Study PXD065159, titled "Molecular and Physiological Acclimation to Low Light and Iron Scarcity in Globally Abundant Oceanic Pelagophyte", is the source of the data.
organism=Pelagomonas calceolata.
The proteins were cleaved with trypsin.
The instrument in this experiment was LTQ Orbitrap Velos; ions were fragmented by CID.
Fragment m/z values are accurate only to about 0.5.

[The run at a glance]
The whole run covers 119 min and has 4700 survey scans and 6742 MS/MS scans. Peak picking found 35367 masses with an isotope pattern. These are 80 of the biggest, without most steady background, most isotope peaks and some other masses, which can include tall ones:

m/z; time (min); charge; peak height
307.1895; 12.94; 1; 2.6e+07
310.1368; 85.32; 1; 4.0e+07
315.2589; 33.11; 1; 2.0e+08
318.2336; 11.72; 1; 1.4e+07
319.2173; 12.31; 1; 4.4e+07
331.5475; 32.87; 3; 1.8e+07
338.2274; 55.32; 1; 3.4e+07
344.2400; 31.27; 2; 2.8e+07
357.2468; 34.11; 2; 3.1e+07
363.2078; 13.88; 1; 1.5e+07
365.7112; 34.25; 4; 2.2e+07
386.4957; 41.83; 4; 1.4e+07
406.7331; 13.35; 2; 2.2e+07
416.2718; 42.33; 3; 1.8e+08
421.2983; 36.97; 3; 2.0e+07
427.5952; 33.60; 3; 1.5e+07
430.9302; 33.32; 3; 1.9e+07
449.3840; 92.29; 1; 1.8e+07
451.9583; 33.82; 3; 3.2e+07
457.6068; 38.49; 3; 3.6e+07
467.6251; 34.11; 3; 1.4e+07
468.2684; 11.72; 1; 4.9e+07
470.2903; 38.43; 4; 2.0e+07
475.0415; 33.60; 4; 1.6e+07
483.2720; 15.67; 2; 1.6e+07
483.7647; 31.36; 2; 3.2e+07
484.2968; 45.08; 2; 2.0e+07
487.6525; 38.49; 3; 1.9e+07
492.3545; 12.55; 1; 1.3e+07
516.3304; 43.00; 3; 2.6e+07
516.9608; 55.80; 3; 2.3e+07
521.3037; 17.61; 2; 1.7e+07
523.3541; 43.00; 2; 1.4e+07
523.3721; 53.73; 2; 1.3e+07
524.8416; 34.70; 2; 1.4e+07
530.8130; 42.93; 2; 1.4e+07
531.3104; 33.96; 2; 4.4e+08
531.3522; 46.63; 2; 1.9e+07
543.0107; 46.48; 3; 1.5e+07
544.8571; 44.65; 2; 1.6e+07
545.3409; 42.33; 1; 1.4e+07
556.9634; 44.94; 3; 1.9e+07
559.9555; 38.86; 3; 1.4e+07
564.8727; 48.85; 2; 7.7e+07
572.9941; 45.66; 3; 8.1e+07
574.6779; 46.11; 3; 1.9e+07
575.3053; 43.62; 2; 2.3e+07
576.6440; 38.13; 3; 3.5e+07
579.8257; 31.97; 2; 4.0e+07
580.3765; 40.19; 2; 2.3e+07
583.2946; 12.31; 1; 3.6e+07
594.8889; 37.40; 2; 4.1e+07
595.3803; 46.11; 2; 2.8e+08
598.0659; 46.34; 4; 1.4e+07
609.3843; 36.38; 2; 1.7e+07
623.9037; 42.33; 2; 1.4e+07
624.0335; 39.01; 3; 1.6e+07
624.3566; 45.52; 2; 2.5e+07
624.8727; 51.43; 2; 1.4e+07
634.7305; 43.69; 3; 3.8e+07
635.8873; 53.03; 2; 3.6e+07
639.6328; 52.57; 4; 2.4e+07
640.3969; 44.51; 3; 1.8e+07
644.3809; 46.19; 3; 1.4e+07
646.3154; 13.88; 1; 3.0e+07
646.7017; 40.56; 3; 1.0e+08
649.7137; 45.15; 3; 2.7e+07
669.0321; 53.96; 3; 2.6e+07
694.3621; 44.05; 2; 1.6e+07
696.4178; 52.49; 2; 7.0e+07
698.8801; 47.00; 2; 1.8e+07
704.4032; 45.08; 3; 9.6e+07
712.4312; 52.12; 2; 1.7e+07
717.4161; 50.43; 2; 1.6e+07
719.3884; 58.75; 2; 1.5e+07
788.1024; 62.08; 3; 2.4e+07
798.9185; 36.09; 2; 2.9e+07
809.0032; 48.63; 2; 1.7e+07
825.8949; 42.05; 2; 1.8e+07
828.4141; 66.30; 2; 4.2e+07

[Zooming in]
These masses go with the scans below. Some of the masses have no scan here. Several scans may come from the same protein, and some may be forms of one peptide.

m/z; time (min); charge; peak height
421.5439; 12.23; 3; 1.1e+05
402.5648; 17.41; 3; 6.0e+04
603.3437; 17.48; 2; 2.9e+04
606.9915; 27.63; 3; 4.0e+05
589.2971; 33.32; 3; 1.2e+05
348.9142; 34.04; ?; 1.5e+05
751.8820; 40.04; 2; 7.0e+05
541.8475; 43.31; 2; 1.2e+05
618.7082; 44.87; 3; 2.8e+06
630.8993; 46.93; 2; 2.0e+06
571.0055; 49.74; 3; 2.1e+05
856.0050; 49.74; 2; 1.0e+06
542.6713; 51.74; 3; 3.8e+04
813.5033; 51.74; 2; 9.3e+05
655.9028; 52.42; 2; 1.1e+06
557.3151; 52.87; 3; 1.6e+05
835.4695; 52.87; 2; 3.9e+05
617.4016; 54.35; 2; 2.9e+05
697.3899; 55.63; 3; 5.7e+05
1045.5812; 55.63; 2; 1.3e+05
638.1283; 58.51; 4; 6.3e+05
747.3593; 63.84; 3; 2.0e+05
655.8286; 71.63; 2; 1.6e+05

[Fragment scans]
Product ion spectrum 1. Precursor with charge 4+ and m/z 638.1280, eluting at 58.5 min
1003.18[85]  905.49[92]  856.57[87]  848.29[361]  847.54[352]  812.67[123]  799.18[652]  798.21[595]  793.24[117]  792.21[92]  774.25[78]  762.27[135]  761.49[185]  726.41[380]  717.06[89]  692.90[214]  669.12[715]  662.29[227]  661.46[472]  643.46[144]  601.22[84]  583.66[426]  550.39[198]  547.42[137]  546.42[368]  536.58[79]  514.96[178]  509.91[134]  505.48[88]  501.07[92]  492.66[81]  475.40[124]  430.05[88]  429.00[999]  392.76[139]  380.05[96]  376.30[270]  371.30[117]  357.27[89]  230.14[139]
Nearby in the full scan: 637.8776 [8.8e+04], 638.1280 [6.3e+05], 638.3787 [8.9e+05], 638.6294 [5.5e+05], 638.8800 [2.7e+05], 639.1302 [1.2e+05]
Assignments: 376.30: y1 +K(+229.16) | 475.40: y2 +V | 546.42: y3 +A | 661.46: y4 +D | 509.91: y5 2+ +K(+229.16) | 583.66: y6 2+ +F | 726.41: y9 2+ +EGV | 761.49: y10 2+ +A | 847.54: y12 2+ +AT | 905.49: y13 2+ +D | 371.30: b4 2+ | 856.57: b5 +D | 429.00: b5 2+ | 514.96: b7 2+ +AT | 550.39: b8 2+ +A | 692.90: b11 2+ +EGV | 669.12: b14 3+ +FK(+229.16)D | 717.06: y9-H2O 2+ | 643.46: b10 2+ or y4-H2O | 547.42: y3 13C | 662.29: y4 13C
Best candidate: (+229.16)-LRLEDATAEGVFK(+229.16)DAVK(+229.16), very high
Source protein: Uncharacterized protein (PCAL00307_LOCUS5797, A0A7S3ZQA9)

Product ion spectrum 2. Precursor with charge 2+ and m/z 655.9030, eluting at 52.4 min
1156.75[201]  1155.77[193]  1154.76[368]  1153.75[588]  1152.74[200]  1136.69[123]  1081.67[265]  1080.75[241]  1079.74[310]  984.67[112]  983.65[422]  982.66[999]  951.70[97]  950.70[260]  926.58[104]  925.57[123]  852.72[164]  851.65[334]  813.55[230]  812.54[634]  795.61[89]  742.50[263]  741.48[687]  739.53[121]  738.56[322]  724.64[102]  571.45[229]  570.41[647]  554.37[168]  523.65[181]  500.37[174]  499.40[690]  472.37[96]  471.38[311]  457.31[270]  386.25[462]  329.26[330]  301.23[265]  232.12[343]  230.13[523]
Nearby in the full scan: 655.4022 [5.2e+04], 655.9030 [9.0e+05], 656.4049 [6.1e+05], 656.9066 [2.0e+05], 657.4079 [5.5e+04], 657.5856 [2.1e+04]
Assignments: 232.12: y2 +GR | 741.48: y7 | 812.54: y8 +A | 925.57: y9 +I | 982.66: y10 +G | 329.26: b1 +(+229.16)-V | 386.25: b2 +G | 499.40: b3 +I | 570.41: b4 +A | 738.56: b6 +PA | 851.65: b7 +L | 950.70: b8 +V | 1079.74: b9 +E | 1136.69: b10 +G | 301.23: a1 | 471.38: a3 | 500.37: b3 13C | 571.45: b4 13C | 739.53: b6 13C | 742.50: y7 13C | 813.55: y8 13C | 852.72: b7 13C | 951.70: b8 13C | 983.65: y10 13C | 1080.75: b9 13C
Best candidate: (+229.16)-VGIAPALVEGR, very high
Source protein: Uncharacterized protein (PCAL00307_LOCUS5797, A0A7S3ZQA9)

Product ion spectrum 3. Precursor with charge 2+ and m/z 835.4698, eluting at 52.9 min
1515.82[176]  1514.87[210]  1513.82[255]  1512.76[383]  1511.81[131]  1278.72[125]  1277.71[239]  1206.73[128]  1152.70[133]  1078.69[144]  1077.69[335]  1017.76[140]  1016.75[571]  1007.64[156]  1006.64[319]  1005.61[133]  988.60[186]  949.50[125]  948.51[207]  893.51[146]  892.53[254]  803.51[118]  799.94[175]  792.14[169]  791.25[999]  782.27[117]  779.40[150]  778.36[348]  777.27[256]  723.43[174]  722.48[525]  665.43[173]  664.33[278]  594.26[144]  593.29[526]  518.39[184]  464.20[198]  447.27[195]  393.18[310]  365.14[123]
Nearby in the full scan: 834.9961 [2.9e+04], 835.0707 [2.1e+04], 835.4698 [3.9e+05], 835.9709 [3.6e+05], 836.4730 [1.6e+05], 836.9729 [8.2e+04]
Assignments: 447.27: y2 +K(+229.16)A | 518.39: y3 +A | 665.43: y4 +F | 722.48: y5 +G | 892.53: y7 +GL | 1006.64: y8 +N | 1077.69: y9 +A | 1206.73: y10 +E | 1277.71: y11 +A | 393.18: b1 +(+229.16)-Y | 464.20: b2 +A | 593.29: b3 +E | 664.33: b4 +A | 778.36: b5 +N | 948.51: b7 +GL | 1005.61: b8 +G | 1152.70: b9 +F | 791.25: b11 2+ +AK(+229.16) | 365.14: a1 | 988.60: y8-H2O or b8-NH3 | 594.26: b3 13C | 723.43: y5 13C | 779.40: b5 13C | 893.51: y7 13C | 949.50: b7 13C | 1007.64: y8 13C | 1078.69: y9 13C | 1278.72: y11 13C
Best candidate: (+229.16)-YAEANGLGFAK(+229.16)A, very high
Source protein: Photosystem II reaction center Psb28 protein (PECAL_4P05240, A0A8J2SUI5)

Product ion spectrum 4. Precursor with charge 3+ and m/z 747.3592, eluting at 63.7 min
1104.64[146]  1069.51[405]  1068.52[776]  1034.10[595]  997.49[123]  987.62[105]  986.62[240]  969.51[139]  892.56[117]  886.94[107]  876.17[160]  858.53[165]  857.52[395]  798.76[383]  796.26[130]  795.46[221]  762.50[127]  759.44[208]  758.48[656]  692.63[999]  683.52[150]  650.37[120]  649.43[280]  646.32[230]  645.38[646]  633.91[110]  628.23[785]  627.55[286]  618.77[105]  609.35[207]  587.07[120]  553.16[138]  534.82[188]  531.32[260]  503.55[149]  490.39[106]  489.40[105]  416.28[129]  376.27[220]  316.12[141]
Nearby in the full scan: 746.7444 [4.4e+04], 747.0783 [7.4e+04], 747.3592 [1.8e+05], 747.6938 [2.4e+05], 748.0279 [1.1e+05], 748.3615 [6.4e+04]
Assignments: 416.28: y3 +QLR | 531.32: y4 +D | 645.38: y5 +N | 758.48: y6 +I | 857.52: y7 +V | 986.62: y8 +E | 587.07: y9 2+ +W | 609.35: b3 +(+229.16)-SYE | 795.46: b5 +EG | 997.49: b7 +SD | 1068.52: b8 +A | 534.82: b8 2+ | 628.23: b9 2+ +W | 692.63: b10 2+ +E | 798.76: b12 2+ +VI | 618.77: b9-H2O 2+ | 683.52: b10-H2O 2+ | 969.51: a7 or y8-NH3 | 646.32: y5 13C | 759.44: y6 13C | 858.53: y7 13C | 987.62: y8 13C | 1069.51: b8 13C
Best candidate: (+229.16)-SYEEGSDAWEVINDQLR, very high
Source protein: Lysine--tRNA ligase (PCAL00307_LOCUS8590, A0A7S3ZT54)

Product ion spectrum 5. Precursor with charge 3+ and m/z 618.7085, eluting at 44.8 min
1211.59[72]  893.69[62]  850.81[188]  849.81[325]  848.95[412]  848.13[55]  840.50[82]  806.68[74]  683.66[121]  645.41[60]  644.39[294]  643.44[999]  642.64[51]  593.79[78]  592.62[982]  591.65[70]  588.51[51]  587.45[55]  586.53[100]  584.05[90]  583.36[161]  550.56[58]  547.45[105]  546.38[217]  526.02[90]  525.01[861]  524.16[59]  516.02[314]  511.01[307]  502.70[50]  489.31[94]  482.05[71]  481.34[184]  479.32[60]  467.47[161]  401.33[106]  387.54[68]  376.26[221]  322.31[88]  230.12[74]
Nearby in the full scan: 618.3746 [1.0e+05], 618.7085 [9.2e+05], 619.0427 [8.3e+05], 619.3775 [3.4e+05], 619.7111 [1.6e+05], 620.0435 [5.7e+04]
Assignments: 376.26: y1 +K(+229.16) | 489.31: y2 +I | 546.38: y3 +G | 643.44: y4 +P | 322.31: y4 2+ | 806.68: y5 +Y | 893.69: y6 +S | 401.33: b3 2+ +(+229.16)-K(+229.16)LT | 481.34: b4 2+ +C(+57.02) | 525.01: b5 2+ +S | 1211.59: b6 +Y | 683.66: b8 2+ +PG | 516.02: b5-H2O 2+ | 547.45: y3 13C | 644.39: y4 13C
Best candidate: (+229.16)-K(+229.16)LTC(+57.02)SYPGIK(+229.16), very high
Source protein: Phosphoribulokinase (PECAL_6P13310, A0A8J2X7C9)

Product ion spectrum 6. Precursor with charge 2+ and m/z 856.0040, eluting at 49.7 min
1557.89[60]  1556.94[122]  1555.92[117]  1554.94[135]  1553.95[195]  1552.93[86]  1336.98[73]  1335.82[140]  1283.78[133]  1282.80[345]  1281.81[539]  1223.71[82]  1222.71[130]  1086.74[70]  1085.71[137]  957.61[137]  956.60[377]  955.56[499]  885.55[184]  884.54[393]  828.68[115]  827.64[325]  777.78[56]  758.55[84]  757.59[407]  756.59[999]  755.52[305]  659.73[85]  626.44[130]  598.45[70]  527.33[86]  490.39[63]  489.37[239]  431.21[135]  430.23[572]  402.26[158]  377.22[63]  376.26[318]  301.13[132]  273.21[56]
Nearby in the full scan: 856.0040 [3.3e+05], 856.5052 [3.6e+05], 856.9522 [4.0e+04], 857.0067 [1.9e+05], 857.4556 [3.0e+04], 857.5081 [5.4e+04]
Assignments: 376.26: y1 +K(+229.16) | 489.37: y2 +I | 659.73: y4 +GI | 756.59: y5 +P | 827.64: y6 +A | 1085.71: y8 +EE | 1281.81: y10 +PV | 301.13: b1 +(+229.16)-A | 430.23: b2 +E | 527.33: b3 +P | 626.44: b4 +V | 755.52: b5 +E | 884.54: b6 +E | 955.56: b7 +A | 1222.71: b10 +PGI | 1335.82: b11 +I | 273.21: a1 | 402.26: a2 | 598.45: a4 | 377.22: y1 13C | 431.21: b2 13C | 490.39: y2 13C | 757.59: y5 13C | 828.68: y6 13C | 885.55: b6 13C | 1086.74: y8 13C | 1223.71: b10 13C | 1282.80: y10 13C | 1336.98: b11 13C
Best candidate: (+229.16)-AEPVEEAPGIIK(+229.16), very high
Source protein: Ubiquitin-like domain-containing protein (PECAL_6P19210, A0A8J2T3N9)

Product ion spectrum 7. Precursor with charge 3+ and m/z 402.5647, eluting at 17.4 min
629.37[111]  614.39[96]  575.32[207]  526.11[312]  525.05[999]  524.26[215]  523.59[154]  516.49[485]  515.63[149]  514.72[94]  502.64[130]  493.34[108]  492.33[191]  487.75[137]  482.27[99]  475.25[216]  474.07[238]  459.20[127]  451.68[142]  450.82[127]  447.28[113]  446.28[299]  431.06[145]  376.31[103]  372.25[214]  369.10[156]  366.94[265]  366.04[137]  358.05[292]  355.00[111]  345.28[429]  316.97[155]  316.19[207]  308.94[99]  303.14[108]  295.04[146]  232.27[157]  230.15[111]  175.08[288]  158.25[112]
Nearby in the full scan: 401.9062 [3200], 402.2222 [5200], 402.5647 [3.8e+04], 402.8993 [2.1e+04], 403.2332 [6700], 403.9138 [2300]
Assignments: 175.08: y1 +R | 232.27: y2 +G | 345.28: y3 +I | 446.28: y4 +T | 575.32: y5 +E | 316.19: b4 2+ | 487.75: b7 2+ +ETI | 516.49: b8 2+ +G
Best candidate: (+229.16)-SSARETIGR, very high
Source protein: Chorismate synthase (PECAL_4P23620, A0A8J2SL65)

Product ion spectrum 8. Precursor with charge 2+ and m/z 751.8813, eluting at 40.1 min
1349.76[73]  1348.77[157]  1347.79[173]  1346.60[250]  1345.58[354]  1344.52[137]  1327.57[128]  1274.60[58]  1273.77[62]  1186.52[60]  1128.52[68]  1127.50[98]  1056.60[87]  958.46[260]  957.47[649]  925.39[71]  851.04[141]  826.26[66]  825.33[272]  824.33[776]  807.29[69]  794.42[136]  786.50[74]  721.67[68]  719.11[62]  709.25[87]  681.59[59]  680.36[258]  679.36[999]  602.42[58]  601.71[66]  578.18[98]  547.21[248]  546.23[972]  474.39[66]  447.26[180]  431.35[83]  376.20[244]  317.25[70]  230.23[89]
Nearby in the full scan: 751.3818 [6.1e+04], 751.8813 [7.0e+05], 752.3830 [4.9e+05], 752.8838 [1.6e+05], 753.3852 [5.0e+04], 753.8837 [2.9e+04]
Assignments: 376.20: y1 +K(+229.16) | 447.26: y2 +A | 578.18: y3 +M | 679.36: y4 +T | 794.42: y5 +D | 957.47: y6 +Y | 1186.52: y8 +ND | 317.25: b1 +(+229.16)-S | 431.35: b2 +N | 546.23: b3 +D | 709.25: b4 +Y | 824.33: b5 +D | 925.39: b6 +T | 1056.60: b7 +M | 1127.50: b8 +A | 807.29: b5-NH3 | 547.21: b3 13C | 680.36: y4 13C | 825.33: b5 13C | 958.46: y6 13C | 1128.52: b8 13C
Best candidate: (+229.16)-SNDYDTMAK(+229.16), very high
Source protein: Chorismate synthase (PECAL_4P23620, A0A8J2SL65)

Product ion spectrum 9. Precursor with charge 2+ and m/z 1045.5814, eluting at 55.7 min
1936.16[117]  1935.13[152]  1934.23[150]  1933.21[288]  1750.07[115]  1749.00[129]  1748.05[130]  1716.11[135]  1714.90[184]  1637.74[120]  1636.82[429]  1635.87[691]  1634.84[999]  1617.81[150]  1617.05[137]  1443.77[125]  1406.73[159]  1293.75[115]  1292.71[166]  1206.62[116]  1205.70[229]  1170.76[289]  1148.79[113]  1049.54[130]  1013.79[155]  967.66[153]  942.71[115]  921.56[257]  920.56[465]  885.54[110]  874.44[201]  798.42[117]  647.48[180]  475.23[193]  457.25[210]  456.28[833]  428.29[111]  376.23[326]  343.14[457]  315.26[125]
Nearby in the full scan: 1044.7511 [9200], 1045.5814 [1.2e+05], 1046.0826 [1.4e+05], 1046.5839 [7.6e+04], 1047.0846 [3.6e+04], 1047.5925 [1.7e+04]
Assignments: 376.23: y1 +K(+229.16) | 475.23: y2 +V | 647.48: y4 +TA | 920.56: y7 +GSE | 1049.54: y8 +E | 1148.79: y9 +V | 1205.70: y10 +G | 1292.71: y11 +S | 1406.73: y12 +N | 1634.84: y14 +PM | 1748.05: y15 +L | 874.44: y15 2+ | 343.14: b1 +(+229.16)-L | 456.28: b2 +L | 798.42: b5 +PMN | 885.54: b6 +S | 942.71: b7 +G | 1170.76: b9 +VE | 1443.77: b12 +GSE | 1714.90: b15 +TAV | 1617.81: y14-NH3 | 315.26: a1 | 428.29: a2 | 457.25: b2 13C | 921.56: y7 13C | 1206.62: y10 13C | 1293.75: y11 13C | 1635.87: y14 13C | 1749.00: y15 13C
Best candidate: (+229.16)-LLPMNSGVEGSETAVK(+229.16), very high
Source protein: Ornithine aminotransferase (PECAL_4P25140, A0A8J2SMF8)

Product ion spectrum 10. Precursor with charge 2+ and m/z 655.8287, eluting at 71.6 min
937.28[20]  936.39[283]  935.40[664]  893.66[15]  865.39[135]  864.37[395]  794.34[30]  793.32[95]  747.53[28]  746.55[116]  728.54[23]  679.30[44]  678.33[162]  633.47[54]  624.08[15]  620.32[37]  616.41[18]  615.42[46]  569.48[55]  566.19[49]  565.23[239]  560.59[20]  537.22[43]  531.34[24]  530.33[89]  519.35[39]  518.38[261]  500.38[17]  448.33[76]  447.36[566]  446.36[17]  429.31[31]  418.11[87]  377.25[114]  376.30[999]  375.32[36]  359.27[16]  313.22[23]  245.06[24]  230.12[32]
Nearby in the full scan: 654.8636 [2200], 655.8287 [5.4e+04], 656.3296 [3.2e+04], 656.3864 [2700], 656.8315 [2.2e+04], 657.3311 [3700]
Assignments: 376.30: y1 +K(+229.16) | 447.36: y2 +A | 518.38: y3 +A | 633.47: y4 +D | 746.55: y5 +L | 569.48: y8 2+ +EDF | 418.11: b3 +(+42.01)-MED | 565.23: b4 +F | 678.33: b5 +L | 793.32: b6 +D | 864.37: b7 +A | 935.40: b8 +A | 359.27: y1-NH3 | 429.31: y2-H2O | 500.38: y3-H2O | 615.42: y4-H2O | 728.54: y5-H2O | 537.22: a4 | 377.25: y1 13C | 448.33: y2 13C | 519.35: y3 13C | 566.19: b4 13C | 679.30: b5 13C | 747.53: y5 13C | 794.34: b6 13C | 865.39: b7 13C | 936.39: b8 13C
Best candidate: (+42.01)-MEDFLDAAK(+229.16), very high
Source protein: Uncharacterized protein (PECAL_2P29620, A0A8J2WXI3)

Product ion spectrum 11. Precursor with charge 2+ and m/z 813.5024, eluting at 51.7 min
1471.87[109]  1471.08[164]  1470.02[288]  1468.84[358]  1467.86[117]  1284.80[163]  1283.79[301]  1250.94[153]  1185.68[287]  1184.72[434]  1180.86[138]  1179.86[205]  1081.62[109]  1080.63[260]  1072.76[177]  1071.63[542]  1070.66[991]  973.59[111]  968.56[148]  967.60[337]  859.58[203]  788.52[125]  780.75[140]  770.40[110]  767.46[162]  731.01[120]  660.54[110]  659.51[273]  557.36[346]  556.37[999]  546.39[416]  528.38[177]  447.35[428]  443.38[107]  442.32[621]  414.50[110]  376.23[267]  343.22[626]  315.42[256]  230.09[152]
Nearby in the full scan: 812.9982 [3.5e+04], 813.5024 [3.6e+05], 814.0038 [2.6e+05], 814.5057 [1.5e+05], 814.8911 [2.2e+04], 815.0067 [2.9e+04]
Assignments: 376.23: y1 +K(+229.16) | 447.35: y2 +A | 546.39: y3 +V | 659.51: y4 +I | 788.52: y5 +E | 859.58: y6 +A | 973.59: y7 +N | 1070.66: y8 +P | 1184.72: y9 +N | 1283.79: y10 +V | 343.22: b1 +(+229.16)-L | 442.32: b2 +V | 556.37: b3 +N | 767.46: b5 +PN | 967.60: b7 +AE | 1080.63: b8 +I | 1179.86: b9 +V | 315.42: a1 | 528.38: a3 or y3-H2O | 443.38: b2 13C | 557.36: b3 13C | 660.54: y4 13C | 968.56: b7 13C | 1071.63: y8 13C | 1081.62: b8 13C | 1180.86: b9 13C | 1185.68: y9 13C | 1284.80: y10 13C
Best candidate: (+229.16)-LVNPNAEIVAK(+229.16), very high
Source protein: CCT-zeta (PECAL_3P24470, A0A8J2SSU4)

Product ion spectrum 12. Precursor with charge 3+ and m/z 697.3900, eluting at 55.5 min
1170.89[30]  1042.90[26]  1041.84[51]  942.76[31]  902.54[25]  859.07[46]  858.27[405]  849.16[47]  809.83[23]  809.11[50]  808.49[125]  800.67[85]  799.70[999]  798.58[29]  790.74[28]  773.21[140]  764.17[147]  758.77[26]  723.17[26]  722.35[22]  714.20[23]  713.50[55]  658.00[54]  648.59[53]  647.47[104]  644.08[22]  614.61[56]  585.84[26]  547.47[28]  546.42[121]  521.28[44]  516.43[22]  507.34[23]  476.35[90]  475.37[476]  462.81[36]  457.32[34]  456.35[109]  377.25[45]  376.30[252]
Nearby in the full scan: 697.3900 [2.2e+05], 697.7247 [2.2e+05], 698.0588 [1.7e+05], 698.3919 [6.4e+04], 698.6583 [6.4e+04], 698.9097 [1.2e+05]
Same neutral mass as scan 9, in a different charge state and at about the same time. Recurring here: scan 9's b2, b5, y1, y2 and y4.
Assignments: 376.30: y1 +K(+229.16) | 475.37: y2 +V | 546.42: y3 +A | 647.47: y4 +T | 456.35: b2 +(+229.16)-LL | 798.58: b5 +PMN | 521.28: b8 2+ +SGV | 585.84: b9 2+ +E | 614.61: b10 2+ +G | 658.00: b11 2+ +S | 722.35: b12 2+ +E | 773.21: b13 2+ +T | 808.49: b14 2+ +A | 858.27: b15 2+ +V | 902.54: y7-H2O | 516.43: y8-H2O 2+ | 713.50: b12-H2O 2+ | 764.17: b13-H2O 2+ | 799.70: b14-H2O 2+ | 849.16: b15-H2O 2+ | 377.25: y1 13C | 476.35: y2 13C | 547.47: y3 13C | 648.59: y4 13C
Best candidate: (+229.16)-LLPMNSGVEGSETAVK(+229.16), very high
Source protein: Ornithine aminotransferase (PECAL_4P25140, A0A8J2SMF8)

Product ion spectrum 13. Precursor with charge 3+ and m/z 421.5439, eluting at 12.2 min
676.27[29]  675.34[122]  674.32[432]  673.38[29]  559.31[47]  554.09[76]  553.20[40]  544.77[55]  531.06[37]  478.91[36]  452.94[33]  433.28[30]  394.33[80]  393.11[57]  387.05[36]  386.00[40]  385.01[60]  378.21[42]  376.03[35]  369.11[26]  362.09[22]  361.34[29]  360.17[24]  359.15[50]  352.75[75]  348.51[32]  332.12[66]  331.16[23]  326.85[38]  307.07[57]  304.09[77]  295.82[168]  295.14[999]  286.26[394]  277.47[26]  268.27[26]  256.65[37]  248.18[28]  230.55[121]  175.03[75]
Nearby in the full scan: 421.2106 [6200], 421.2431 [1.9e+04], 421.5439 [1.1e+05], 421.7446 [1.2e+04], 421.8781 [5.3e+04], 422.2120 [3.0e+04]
Assignments: 175.03: y1 +R | 304.09: y2 +E | 230.55: y3 2+ +R | 295.14: y4 2+ +E | 352.75: y5 2+ +D | 359.15: b1 +(+229.16)-E | 559.31: b3 +AE | 674.32: b4 +D | 544.77: b7 2+ +ERE | 286.26: y4-H2O 2+ | 331.16: a1 | 675.34: b4 13C
Best candidate: (+229.16)-EAEDERER, high
Source protein: Uncharacterized protein (PECAL_2P29620, A0A8J2WXI3)

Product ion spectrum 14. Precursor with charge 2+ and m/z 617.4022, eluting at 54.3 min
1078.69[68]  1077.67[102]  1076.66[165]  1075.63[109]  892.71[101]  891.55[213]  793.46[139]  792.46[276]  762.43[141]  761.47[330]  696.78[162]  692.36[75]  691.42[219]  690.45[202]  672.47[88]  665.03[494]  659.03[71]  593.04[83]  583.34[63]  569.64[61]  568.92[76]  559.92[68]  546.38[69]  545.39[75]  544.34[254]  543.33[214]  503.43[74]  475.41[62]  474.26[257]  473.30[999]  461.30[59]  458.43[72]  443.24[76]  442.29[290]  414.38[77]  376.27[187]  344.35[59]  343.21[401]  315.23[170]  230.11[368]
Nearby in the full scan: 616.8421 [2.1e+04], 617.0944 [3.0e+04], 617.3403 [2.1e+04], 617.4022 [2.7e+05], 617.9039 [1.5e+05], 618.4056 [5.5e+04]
Assignments: 376.27: y1 +K(+229.16) | 473.30: y2 +P | 544.34: y3 +A | 691.42: y4 +F | 792.46: y5 +T | 891.55: y6 +V | 343.21: b1 +(+229.16)-L | 442.29: b2 +V | 543.33: b3 +T | 690.45: b4 +F | 761.47: b5 +A | 672.47: b4-H2O | 315.23: a1 | 414.38: a2 | 443.24: b2 13C | 474.26: y2 13C | 545.39: y3 13C | 692.36: y4 13C | 762.43: b5 13C | 793.46: y5 13C | 892.71: y6 13C
Best candidate: (+229.16)-LVTFAPK(+229.16), very high
Source protein: Uncharacterized protein (PECAL_2P32170, A0A8J2SMJ2)

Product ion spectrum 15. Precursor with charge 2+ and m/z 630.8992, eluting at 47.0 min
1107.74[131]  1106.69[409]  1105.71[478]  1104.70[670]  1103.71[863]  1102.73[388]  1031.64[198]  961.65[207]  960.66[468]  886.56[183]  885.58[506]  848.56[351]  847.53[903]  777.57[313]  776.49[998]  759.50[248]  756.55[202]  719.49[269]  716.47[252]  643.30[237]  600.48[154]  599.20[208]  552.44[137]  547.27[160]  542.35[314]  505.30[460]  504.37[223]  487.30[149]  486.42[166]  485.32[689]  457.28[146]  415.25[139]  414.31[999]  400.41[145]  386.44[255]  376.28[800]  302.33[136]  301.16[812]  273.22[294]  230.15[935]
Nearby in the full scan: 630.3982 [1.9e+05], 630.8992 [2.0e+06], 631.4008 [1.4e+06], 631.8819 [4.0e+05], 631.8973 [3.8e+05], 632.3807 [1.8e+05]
Assignments: 376.28: y1 +K(+229.16) | 505.30: y2 +E | 719.49: y4 +TL | 776.49: y5 +G | 847.53: y6 +A | 960.66: y7 +L | 301.16: b1 +(+229.16)-A | 414.31: b2 +L | 485.32: b3 +A | 542.35: b4 +G | 643.30: b5 +T | 756.55: b6 +L | 885.58: b7 +E | 600.48: y3-H2O | 759.50: y5-NH3 | 273.22: a1 | 386.44: a2 | 457.28: a3 | 415.25: b2 13C | 486.42: b3 13C | 777.57: y5 13C | 848.56: y6 13C | 886.56: b7 13C | 961.65: y7 13C
Best candidate: (+229.16)-ALAGTLEK(+229.16), very high
Source protein: Uncharacterized protein (PCAL00307_LOCUS5797, A0A7S3ZQA9)

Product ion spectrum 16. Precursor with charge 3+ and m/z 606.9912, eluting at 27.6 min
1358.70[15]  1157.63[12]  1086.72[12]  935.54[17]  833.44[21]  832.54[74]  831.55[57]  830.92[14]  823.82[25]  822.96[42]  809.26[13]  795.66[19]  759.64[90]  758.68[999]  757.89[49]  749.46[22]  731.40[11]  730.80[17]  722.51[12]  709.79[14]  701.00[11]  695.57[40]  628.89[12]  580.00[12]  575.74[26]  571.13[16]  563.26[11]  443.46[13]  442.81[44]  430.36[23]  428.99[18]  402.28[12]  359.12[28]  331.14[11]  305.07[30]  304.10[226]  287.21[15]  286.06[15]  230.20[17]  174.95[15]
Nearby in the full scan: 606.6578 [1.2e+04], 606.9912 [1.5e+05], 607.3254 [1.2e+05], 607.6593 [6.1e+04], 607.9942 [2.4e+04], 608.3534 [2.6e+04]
Assignments: 304.10: y2 +ER | 695.57: y11 2+ | 359.12: b1 +(+229.16)-E | 430.36: b2 +A | 442.81: b4 2+ +PK(+229.16) | 758.68: b11 2+ | 822.96: b12 2+ +E | 749.46: b11-H2O 2+
Best candidate: (+229.16)-EAPK(+229.16)PSTSSGDER, high
Source protein: Uncharacterized protein (PECAL_2P29620, A0A8J2WXI3)

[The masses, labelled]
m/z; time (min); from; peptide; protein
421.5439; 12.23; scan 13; (+229.16)-EAEDERER; Uncharacterized protein (A0A8J2WXI3)
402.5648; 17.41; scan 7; (+229.16)-SSARETIGR; Chorismate synthase (A0A8J2SL65)
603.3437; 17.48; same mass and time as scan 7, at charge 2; (+229.16)-SSARETIGR; Chorismate synthase (A0A8J2SL65)
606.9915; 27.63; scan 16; (+229.16)-EAPK(+229.16)PSTSSGDER; Uncharacterized protein (A0A8J2WXI3)
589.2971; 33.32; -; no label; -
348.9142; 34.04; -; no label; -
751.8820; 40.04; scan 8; (+229.16)-SNDYDTMAK(+229.16); Chorismate synthase (A0A8J2SL65)
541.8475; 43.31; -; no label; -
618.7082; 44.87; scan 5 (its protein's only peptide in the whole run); (+229.16)-K(+229.16)LTC(+57.02)SYPGIK(+229.16); Phosphoribulokinase (A0A8J2X7C9) (rests on one peptide)
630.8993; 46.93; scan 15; (+229.16)-ALAGTLEK(+229.16); Uncharacterized protein (A0A7S3ZQA9)
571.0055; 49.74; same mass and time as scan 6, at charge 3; (+229.16)-AEPVEEAPGIIK(+229.16); Ubiquitin-like domain-containing protein (A0A8J2T3N9)
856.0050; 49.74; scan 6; (+229.16)-AEPVEEAPGIIK(+229.16); Ubiquitin-like domain-containing protein (A0A8J2T3N9)
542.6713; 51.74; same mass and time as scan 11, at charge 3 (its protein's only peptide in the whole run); (+229.16)-LVNPNAEIVAK(+229.16); CCT-zeta (A0A8J2SSU4) (rests on one peptide)
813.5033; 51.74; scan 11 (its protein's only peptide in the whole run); (+229.16)-LVNPNAEIVAK(+229.16); CCT-zeta (A0A8J2SSU4) (rests on one peptide)
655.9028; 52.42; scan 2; (+229.16)-VGIAPALVEGR; Uncharacterized protein (A0A7S3ZQA9)
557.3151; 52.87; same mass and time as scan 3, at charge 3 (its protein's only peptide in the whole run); (+229.16)-YAEANGLGFAK(+229.16)A; Photosystem II reaction center Psb28 protein (A0A8J2SUI5) (rests on one peptide)
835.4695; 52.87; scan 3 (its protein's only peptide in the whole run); (+229.16)-YAEANGLGFAK(+229.16)A; Photosystem II reaction center Psb28 protein (A0A8J2SUI5) (rests on one peptide)
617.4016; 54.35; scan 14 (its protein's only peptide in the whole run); (+229.16)-LVTFAPK(+229.16); Uncharacterized protein (A0A8J2SMJ2) (rests on one peptide)
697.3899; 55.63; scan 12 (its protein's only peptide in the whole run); (+229.16)-LLPMNSGVEGSETAVK(+229.16); Ornithine aminotransferase (A0A8J2SMF8) (rests on one peptide)
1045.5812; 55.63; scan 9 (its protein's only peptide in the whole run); (+229.16)-LLPMNSGVEGSETAVK(+229.16); Ornithine aminotransferase (A0A8J2SMF8) (rests on one peptide)
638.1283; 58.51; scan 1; (+229.16)-LRLEDATAEGVFK(+229.16)DAVK(+229.16); Uncharacterized protein (A0A7S3ZQA9)
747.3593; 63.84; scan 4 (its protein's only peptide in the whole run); (+229.16)-SYEEGSDAWEVINDQLR; Lysine--tRNA ligase (A0A7S3ZT54) (rests on one peptide)
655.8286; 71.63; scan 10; (+42.01)-MEDFLDAAK(+229.16); Uncharacterized protein (A0A8J2WXI3)

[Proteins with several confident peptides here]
- Scans 1, 2 and 15: 3 peptides of Uncharacterized protein (PCAL00307_LOCUS5797, A0A7S3ZQA9). These scans cover residues 107-117, 292-299 and 410-426 of its 1038 residues.
- Scans 7 and 8: 2 peptides of Chorismate synthase (PECAL_4P23620, A0A8J2SL65). These scans cover residues 125-133 and 159-167 of its 423 residues.
- Scans 10, 13 and 16: 3 peptides of Uncharacterized protein (PECAL_2P29620, A0A8J2WXI3). These scans cover residues 1-9, 390-402 and 961-968 of its 1077 residues.